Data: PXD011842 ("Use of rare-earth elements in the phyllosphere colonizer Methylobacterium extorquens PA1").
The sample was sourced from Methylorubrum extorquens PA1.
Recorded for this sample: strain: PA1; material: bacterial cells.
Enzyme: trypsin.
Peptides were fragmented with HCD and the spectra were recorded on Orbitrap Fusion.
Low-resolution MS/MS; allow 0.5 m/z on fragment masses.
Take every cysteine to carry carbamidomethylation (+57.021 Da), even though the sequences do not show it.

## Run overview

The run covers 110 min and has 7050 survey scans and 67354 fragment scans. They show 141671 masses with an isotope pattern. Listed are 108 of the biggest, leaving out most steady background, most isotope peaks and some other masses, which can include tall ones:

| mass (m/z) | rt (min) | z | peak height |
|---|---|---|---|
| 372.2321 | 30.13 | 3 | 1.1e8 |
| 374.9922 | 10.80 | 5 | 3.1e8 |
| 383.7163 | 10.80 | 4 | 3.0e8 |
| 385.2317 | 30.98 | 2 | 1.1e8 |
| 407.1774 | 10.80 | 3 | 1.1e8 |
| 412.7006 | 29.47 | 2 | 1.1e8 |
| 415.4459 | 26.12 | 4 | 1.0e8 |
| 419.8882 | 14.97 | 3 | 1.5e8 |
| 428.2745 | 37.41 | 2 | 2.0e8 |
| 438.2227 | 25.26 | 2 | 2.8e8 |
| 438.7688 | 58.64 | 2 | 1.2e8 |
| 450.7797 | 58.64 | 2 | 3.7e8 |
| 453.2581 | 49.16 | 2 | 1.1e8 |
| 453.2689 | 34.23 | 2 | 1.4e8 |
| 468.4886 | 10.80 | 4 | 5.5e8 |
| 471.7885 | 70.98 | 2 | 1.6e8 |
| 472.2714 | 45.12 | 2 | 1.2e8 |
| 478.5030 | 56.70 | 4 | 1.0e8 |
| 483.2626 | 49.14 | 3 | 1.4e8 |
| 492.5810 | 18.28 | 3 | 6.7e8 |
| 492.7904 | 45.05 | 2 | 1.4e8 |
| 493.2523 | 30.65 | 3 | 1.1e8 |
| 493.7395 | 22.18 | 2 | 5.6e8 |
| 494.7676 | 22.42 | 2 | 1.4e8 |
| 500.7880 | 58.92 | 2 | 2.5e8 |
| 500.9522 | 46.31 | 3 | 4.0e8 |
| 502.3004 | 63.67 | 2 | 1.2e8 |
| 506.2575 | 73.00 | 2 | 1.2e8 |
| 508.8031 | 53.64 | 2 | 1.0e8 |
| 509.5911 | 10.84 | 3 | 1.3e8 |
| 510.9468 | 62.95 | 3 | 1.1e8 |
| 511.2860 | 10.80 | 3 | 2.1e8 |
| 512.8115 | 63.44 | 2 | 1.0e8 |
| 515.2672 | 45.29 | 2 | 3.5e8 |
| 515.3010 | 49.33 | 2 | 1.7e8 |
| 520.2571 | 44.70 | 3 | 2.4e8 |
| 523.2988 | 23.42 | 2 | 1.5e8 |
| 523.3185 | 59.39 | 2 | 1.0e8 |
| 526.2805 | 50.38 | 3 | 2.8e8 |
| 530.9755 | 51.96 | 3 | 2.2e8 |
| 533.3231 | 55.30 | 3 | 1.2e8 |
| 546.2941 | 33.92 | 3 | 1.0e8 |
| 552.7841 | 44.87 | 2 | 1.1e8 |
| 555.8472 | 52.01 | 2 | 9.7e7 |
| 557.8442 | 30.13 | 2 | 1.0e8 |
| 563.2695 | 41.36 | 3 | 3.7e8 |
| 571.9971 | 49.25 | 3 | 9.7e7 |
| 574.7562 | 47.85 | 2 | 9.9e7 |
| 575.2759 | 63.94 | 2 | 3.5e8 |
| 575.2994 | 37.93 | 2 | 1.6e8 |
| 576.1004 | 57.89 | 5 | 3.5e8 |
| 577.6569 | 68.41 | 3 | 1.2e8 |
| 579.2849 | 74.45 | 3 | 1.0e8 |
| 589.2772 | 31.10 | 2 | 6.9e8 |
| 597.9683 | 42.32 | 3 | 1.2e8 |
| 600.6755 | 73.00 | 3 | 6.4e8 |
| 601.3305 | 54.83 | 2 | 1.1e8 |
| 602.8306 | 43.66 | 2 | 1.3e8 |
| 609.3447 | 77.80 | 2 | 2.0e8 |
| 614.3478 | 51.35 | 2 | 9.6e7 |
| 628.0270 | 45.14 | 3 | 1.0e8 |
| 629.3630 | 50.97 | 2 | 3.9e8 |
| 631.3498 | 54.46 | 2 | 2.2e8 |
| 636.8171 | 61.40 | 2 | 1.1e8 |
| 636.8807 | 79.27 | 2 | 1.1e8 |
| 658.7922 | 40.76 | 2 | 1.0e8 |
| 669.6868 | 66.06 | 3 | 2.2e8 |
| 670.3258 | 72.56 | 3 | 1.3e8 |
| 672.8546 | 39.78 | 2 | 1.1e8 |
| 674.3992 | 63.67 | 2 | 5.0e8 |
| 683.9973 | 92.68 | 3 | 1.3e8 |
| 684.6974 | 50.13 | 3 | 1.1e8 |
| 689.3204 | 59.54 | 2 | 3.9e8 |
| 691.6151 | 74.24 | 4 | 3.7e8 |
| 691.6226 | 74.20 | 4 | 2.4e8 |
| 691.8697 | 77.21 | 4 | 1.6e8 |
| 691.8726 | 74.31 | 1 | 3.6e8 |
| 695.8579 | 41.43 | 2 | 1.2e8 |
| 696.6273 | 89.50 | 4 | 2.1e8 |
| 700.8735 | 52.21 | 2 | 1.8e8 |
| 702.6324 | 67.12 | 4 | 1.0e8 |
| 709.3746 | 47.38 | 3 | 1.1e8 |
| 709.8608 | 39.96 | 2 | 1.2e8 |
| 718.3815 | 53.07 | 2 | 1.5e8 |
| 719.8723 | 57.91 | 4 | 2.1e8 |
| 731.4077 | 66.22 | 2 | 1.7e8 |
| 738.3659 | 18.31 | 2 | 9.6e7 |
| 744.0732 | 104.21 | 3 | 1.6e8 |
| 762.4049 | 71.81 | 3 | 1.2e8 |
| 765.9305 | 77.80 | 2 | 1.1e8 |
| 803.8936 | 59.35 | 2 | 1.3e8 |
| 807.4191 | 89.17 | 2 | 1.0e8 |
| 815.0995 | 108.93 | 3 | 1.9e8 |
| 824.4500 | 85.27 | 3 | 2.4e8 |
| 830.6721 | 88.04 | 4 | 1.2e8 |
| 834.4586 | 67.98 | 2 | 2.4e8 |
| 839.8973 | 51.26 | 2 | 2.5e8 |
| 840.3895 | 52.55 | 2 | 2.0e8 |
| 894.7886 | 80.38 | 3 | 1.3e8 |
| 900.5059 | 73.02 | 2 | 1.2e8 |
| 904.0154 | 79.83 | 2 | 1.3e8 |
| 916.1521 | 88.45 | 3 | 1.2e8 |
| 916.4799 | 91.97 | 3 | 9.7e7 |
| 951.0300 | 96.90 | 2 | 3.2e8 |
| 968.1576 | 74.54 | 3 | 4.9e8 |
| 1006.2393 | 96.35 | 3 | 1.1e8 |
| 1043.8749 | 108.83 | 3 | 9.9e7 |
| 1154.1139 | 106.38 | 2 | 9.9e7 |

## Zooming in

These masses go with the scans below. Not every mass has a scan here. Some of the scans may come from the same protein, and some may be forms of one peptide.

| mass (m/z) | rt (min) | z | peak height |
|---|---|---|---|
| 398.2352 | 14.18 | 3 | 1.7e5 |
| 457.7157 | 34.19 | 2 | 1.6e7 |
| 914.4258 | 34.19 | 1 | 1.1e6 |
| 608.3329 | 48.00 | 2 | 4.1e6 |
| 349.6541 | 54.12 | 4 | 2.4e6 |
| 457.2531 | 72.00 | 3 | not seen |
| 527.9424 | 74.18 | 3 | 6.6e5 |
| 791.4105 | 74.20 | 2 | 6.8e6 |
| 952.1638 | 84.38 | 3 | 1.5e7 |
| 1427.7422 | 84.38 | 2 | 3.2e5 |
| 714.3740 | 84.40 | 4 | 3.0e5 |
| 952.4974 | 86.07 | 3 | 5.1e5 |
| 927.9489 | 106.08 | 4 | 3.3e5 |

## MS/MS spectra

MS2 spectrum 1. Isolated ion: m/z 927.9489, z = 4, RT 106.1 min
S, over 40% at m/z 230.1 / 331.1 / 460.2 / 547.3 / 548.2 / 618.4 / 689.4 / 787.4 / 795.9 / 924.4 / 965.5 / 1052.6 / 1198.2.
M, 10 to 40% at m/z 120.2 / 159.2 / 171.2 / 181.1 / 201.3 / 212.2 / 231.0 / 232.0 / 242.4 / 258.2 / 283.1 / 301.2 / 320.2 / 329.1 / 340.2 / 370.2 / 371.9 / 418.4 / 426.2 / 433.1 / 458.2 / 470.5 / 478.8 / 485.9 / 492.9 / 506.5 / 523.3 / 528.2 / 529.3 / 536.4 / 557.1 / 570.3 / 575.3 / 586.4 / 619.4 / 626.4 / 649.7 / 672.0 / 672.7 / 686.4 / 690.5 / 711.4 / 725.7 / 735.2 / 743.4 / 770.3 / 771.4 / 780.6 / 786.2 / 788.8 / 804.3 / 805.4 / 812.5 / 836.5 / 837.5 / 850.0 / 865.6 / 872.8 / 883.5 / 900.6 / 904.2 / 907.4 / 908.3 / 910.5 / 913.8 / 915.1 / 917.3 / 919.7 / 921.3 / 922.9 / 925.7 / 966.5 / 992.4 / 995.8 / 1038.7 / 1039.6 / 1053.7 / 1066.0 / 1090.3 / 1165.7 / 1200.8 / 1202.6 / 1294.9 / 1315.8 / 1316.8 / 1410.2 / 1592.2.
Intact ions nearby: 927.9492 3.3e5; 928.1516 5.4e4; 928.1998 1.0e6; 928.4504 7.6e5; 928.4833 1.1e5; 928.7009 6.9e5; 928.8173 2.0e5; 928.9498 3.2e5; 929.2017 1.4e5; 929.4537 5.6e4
Plausible peptides:
1. SAAAADGPEIFGDIPNFTDTQPTVQLSEFAASEVRG: almost certain, 99%
From: Uncharacterized protein (TK0001_3166, A0A2N9AR11, Methylorubrum extorquens)
What each peak is: [(120.2, "imm(F)"), (159.2, "b2"), (212.2, "b3-H2O"), (230.1, "b3"), (232.0, "y2"), (283.1, "b4-H2O"), (301.2, "b4"), (331.1, "y3"), (460.2, "y4"), (529.3, "y5-H2O"), (547.3, "y5"), (548.2, "y5 iso1"), (618.4, "y6"), (619.4, "y6 iso1"), (689.4, "y7"), (690.5, "y7 iso1"), (770.3, "b9"), (795.9, "y15(2+)"), (836.5, "y8"), (883.5, "b10"), (910.5, "y17(2+)"), (965.5, "y9"), (966.5, "y9 iso1"), (1052.6, "y10"), (1053.7, "y10 iso1"), (1165.7, "y11"), (1202.6, "b13"), (1315.8, "b14"), (1316.8, "b14 iso1")]

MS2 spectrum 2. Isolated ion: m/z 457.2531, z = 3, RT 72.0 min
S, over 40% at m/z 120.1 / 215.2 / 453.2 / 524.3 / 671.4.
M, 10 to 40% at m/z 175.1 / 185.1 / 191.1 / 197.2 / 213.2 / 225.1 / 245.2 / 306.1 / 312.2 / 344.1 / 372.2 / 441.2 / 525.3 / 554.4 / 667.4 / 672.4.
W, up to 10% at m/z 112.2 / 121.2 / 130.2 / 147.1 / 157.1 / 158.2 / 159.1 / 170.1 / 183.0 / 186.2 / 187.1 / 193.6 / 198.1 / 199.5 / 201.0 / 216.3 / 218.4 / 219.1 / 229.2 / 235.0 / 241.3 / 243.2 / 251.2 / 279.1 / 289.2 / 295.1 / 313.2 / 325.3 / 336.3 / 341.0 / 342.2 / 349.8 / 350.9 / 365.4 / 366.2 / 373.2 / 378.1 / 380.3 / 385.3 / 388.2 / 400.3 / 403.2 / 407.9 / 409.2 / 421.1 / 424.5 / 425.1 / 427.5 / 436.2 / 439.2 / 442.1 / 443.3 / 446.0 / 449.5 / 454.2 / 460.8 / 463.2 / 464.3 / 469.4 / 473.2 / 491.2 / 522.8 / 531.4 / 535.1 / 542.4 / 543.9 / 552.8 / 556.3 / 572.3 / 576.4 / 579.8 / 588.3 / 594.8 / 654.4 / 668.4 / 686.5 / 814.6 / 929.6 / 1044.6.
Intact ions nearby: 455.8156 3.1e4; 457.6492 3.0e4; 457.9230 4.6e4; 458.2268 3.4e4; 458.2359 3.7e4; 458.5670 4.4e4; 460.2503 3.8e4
Plausible peptides:
1. LVLDDFIIEHR: almost certain, 99%
From: Lecithin:cholesterol acyltransferase (TK0001_5209, A0A2N9AWT3, Methylorubrum extorquens)
What each peak is: [(120.1, "imm(F)"), (158.2, "y1-NH3"), (175.1, "y1"), (185.1, "a2"), (213.2, "b2"), (312.2, "y2"), (441.2, "y3"), (442.1, "y3 iso1"), (522.8, "y8(2+)"), (554.4, "y4"), (556.3, "b5"), (667.4, "y5"), (668.4, "y5 iso1"), (814.6, "y6"), (1044.6, "y8")]

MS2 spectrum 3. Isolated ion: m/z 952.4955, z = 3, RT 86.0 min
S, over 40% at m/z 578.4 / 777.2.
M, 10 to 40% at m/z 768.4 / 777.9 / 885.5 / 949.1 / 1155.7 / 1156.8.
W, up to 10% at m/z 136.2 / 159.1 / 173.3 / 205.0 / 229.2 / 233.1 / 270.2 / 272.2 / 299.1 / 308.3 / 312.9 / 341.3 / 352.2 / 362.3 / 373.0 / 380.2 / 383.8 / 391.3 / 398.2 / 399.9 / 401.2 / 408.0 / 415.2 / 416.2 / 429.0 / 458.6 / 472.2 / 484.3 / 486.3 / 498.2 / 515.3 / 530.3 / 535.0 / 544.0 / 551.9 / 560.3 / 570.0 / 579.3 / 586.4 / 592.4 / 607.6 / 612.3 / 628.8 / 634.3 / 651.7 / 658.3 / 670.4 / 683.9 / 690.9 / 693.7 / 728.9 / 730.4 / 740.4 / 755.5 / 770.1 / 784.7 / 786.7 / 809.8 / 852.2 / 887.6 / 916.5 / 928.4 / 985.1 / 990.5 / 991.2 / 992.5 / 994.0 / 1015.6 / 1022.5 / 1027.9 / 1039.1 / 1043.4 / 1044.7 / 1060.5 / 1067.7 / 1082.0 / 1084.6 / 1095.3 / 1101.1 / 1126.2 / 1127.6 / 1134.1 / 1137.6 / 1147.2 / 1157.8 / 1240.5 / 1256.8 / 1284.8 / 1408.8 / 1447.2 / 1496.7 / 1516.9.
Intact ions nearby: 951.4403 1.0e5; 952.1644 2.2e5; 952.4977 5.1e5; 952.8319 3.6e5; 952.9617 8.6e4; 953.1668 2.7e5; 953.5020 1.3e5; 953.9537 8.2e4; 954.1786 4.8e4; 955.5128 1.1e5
Plausible peptides:
1. GLHDYTVVTGTGTPDGGAPPYQVVALLR picked at isotope +1: highly likely, 90%
From: Uncharacterized protein (TK0001_3166, A0A2N9AR11, Methylorubrum extorquens)
What each peak is: [(136.2, "imm(Y)"), (270.2, "y2-H2O"), (308.3, "b3"), (401.2, "y3"), (578.4, "y10(2+)"), (586.4, "b5"), (670.4, "y6"), (777.2, "y15(2+)"), (786.7, "b16(2+)"), (885.5, "b8"), (1155.7, "y10"), (1156.8, "y10 iso1")]

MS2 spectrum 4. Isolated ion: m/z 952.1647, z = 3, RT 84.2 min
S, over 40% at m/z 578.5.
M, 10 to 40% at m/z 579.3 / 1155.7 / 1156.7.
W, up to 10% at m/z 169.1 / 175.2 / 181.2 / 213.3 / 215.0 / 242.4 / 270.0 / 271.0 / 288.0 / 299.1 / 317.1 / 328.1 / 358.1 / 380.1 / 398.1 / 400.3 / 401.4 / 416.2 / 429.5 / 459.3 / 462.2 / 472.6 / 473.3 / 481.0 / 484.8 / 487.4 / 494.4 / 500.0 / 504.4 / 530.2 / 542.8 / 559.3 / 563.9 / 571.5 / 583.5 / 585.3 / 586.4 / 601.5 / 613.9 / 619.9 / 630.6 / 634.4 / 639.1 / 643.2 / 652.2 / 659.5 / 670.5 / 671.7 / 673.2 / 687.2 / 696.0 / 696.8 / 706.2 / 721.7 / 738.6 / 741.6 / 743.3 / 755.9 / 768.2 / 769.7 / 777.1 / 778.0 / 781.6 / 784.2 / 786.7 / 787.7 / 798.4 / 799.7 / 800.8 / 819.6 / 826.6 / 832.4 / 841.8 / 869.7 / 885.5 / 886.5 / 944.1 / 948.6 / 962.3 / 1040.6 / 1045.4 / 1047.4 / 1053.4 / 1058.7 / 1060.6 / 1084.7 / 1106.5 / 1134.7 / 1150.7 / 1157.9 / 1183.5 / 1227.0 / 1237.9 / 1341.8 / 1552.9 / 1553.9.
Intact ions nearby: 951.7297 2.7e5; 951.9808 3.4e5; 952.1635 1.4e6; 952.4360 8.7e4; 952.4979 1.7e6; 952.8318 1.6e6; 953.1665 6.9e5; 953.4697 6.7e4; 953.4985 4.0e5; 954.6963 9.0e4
Plausible peptides:
1. GLHDYTVVTGTGTPDGGAPPYQVVALLR: almost certain, 99%
From: Uncharacterized protein (TK0001_3166, A0A2N9AR11, Methylorubrum extorquens)
What each peak is: [(175.2, "y1"), (571.5, "y5"), (578.5, "y10(2+)"), (586.4, "b5"), (601.5, "b12(2+)"), (613.9, "y11(2+)"), (670.5, "y6"), (777.1, "y15(2+)"), (885.5, "b8"), (1058.7, "y9"), (1155.7, "y10"), (1156.7, "y10 iso1"), (1552.9, "y15"), (1553.9, "y15 iso1")]

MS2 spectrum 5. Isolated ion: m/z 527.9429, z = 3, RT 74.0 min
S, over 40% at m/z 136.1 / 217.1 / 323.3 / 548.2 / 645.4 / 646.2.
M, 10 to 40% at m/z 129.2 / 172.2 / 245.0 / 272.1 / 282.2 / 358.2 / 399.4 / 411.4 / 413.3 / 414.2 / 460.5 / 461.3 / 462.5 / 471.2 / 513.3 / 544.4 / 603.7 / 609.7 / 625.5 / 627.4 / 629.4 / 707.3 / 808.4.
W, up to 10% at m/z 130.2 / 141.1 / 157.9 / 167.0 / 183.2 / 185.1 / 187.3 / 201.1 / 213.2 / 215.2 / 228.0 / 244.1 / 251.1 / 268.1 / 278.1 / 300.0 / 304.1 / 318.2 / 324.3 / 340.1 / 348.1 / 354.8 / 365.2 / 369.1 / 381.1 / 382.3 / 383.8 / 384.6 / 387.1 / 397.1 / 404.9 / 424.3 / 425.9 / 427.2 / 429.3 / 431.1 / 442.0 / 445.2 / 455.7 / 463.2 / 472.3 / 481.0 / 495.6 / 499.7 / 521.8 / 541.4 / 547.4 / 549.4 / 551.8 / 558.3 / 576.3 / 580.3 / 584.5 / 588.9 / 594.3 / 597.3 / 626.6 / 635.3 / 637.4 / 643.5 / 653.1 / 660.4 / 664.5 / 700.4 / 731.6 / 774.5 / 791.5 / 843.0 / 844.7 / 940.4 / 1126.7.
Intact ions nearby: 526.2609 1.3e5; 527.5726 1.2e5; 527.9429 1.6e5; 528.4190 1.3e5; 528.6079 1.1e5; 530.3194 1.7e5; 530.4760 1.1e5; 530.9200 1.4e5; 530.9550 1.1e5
Plausible peptides:
1. MILVSVMYPSGAGTR: almost certain, 99%
From: Uncharacterized protein (TK0001_3166, A0A2N9AR11, Methylorubrum extorquens)
What each peak is: [(136.1, "imm(Y)"), (217.1, "a2"), (245.0, "b2"), (323.3, "y7(2+)"), (358.2, "b3"), (404.9, "y8(2+)"), (461.3, "y5"), (544.4, "b5"), (548.2, "y6"), (549.4, "y6 iso1"), (625.5, "b12(2+)"), (643.5, "b6"), (645.4, "y7"), (646.2, "y7 iso1"), (774.5, "b7"), (808.4, "y8")]

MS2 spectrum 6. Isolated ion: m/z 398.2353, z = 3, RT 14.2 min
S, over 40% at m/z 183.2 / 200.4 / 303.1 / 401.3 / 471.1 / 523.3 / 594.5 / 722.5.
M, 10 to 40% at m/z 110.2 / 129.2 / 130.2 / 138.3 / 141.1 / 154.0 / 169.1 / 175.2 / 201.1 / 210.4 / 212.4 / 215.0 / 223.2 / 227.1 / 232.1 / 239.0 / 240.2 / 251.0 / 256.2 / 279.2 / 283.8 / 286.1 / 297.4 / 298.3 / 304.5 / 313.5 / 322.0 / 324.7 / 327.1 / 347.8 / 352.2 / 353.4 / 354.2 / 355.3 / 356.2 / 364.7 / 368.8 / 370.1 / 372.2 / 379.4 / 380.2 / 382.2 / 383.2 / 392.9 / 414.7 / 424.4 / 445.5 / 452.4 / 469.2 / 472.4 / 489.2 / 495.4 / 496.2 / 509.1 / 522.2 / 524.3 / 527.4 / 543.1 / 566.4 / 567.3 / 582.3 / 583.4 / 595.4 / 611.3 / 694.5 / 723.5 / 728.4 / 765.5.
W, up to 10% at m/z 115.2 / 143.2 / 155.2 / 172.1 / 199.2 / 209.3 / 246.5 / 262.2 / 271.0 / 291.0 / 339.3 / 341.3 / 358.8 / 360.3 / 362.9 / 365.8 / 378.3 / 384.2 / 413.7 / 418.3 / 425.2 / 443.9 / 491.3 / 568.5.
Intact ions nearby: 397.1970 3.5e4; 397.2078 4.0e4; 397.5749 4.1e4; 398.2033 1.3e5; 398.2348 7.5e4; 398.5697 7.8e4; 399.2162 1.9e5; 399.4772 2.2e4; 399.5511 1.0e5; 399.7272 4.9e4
Plausible peptides:
1. VRPVAAQAPAGR: almost certain, 99%
From: Anti-sigma K factor RskA C-terminal domain-containing protein (TK0001_1604, A0A2N9ALG9, Methylorubrum extorquens)
What each peak is: [(175.2, "y1"), (232.1, "y2"), (256.2, "b2"), (303.1, "y3"), (452.4, "b4"), (471.1, "y5"), (523.3, "b5"), (524.3, "b5 iso1"), (594.5, "b6"), (595.4, "b6 iso1"), (722.5, "b7"), (723.5, "b7 iso1")]

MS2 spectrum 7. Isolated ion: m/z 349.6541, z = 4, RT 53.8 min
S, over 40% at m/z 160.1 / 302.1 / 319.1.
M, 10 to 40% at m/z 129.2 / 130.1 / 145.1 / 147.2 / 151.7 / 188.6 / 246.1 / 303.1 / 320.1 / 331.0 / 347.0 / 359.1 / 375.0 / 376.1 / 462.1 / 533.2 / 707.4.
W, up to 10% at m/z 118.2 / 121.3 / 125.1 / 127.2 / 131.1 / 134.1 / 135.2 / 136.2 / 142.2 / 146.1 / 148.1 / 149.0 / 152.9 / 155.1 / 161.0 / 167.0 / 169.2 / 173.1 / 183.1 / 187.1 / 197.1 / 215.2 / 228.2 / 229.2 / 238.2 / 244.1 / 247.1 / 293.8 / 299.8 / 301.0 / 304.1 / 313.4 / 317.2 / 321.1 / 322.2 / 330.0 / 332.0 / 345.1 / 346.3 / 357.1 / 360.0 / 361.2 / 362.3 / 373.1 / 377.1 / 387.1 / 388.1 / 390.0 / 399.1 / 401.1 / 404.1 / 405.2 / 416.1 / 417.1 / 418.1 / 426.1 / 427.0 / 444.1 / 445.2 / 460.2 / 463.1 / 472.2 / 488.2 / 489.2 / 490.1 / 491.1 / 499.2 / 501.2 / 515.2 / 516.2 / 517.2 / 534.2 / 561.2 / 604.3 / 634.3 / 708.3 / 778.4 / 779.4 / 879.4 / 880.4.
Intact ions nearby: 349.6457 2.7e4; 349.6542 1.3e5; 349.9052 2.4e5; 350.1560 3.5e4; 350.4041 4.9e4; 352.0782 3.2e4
Plausible peptides: unidentified

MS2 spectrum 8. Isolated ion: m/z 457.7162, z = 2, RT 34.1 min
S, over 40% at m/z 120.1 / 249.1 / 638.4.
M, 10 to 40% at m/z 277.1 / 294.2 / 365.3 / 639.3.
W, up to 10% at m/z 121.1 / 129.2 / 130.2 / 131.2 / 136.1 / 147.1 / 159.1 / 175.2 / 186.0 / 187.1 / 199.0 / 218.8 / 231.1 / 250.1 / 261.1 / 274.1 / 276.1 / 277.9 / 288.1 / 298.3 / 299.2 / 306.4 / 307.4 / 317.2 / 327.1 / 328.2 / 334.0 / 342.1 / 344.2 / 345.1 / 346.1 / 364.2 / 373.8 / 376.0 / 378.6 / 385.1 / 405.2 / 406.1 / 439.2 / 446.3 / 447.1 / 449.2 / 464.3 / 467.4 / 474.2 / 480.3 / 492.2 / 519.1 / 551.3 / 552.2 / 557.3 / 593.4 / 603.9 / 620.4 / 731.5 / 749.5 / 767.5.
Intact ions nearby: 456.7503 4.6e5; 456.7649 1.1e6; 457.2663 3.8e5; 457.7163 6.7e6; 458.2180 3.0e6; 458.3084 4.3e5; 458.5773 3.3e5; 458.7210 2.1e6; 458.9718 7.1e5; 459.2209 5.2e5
Plausible peptides:
1. FESADAFK: almost certain, 99%
From: Uncharacterized protein (TK0001_3166, A0A2N9AR11, Methylorubrum extorquens)
What each peak is: [(129.2, "y1-H2O"), (147.1, "y1"), (249.1, "a2"), (277.1, "b2"), (294.2, "y2"), (365.3, "y3"), (480.3, "y4"), (551.3, "y5"), (552.2, "y5 iso1"), (638.4, "y6"), (639.3, "y6 iso1"), (767.5, "y7")]

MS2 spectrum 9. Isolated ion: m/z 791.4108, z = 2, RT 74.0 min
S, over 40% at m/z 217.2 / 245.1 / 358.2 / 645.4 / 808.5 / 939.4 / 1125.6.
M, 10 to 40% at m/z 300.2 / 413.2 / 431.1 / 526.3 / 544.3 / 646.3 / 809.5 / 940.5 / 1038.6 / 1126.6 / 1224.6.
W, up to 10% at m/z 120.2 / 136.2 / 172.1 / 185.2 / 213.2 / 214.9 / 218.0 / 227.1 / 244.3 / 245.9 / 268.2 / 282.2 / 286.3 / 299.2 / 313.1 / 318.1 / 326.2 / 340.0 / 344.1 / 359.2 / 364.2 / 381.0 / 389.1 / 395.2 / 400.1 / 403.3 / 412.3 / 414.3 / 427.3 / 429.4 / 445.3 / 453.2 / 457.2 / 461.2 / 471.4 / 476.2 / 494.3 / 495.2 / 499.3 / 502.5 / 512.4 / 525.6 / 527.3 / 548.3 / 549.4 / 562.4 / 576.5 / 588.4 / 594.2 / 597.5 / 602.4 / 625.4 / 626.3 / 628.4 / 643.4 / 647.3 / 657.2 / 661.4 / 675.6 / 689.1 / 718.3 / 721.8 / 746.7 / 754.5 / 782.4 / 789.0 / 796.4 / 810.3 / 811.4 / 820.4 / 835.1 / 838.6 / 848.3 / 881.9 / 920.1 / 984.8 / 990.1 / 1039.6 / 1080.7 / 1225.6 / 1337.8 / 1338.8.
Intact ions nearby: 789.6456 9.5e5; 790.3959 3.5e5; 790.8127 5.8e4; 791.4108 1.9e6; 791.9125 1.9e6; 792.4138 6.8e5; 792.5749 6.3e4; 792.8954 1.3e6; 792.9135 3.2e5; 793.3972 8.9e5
The same neutral mass as scan 5, in a different charge state and at about the same time. The peaks in common include scan 5's b2, b3, b5, b6, y5, y6, y7 and y8.
Plausible peptides:
1. MILVSVMYPSGAGTR: almost certain, 99%
From: Uncharacterized protein (TK0001_3166, A0A2N9AR11, Methylorubrum extorquens)
What each peak is: [(136.2, "imm(Y)"), (217.2, "a2"), (227.1, "b2-H2O"), (245.1, "b2"), (358.2, "b3"), (359.2, "b3 iso1"), (429.4, "a4"), (457.2, "b4"), (461.2, "y5"), (526.3, "b5-H2O"), (527.3, "b5-H2O iso1"), (544.3, "b5"), (548.3, "y6"), (549.4, "y6 iso1"), (625.4, "b6-H2O"), (626.3, "b6-H2O iso1"), (628.4, "y7-NH3"), (643.4, "b6"), (645.4, "y7"), (646.3, "y7 iso1"), (808.5, "y8"), (809.5, "y8 iso1"), (939.4, "y9"), (940.5, "y9 iso1"), (1038.6, "y10"), (1039.6, "y10 iso1"), (1125.6, "y11"), (1126.6, "y11 iso1"), (1224.6, "y12"), (1225.6, "y12 iso1")]

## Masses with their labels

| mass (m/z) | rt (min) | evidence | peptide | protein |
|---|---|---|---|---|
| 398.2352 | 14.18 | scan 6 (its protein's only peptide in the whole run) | VRPVAAQAPAGR | Anti-sigma K factor RskA C-terminal domain-containing protein (A0A2N9ALG9) (rests on one peptide) |
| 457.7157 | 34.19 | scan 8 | FESADAFK | Uncharacterized protein (A0A2N9AR11) |
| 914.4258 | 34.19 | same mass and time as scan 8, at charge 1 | FESADAFK | Uncharacterized protein (A0A2N9AR11) |
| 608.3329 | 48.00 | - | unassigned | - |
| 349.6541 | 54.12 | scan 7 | unassigned | - |
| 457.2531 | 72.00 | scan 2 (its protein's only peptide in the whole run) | LVLDDFIIEHR | Lecithin:cholesterol acyltransferase (A0A2N9AWT3) (rests on one peptide) |
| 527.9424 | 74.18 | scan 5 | MILVSVMYPSGAGTR | Uncharacterized protein (A0A2N9AR11) |
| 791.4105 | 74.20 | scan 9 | MILVSVMYPSGAGTR | Uncharacterized protein (A0A2N9AR11) |
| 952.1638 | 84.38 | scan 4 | GLHDYTVVTGTGTPDGGAPPYQVVALLR | Uncharacterized protein (A0A2N9AR11) |
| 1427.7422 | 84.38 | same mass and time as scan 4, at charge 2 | GLHDYTVVTGTGTPDGGAPPYQVVALLR | Uncharacterized protein (A0A2N9AR11) |
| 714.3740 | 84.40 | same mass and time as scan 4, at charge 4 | GLHDYTVVTGTGTPDGGAPPYQVVALLR | Uncharacterized protein (A0A2N9AR11) |
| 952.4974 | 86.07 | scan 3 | GLHDYTVVTGTGTPDGGAPPYQVVALLR picked at isotope +1 | Uncharacterized protein (A0A2N9AR11) |
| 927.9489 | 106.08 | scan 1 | SAAAADGPEIFGDIPNFTDTQPTVQLSEFAASEVRG | Uncharacterized protein (A0A2N9AR11) |

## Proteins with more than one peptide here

- Scans 1, 3, 4, 5, 8 and 9: 4 peptides of Uncharacterized protein (TK0001_3166, A0A2N9AR11, Methylorubrum extorquens). These scans cover residues 1-15 and 37-108 of its 108 residues.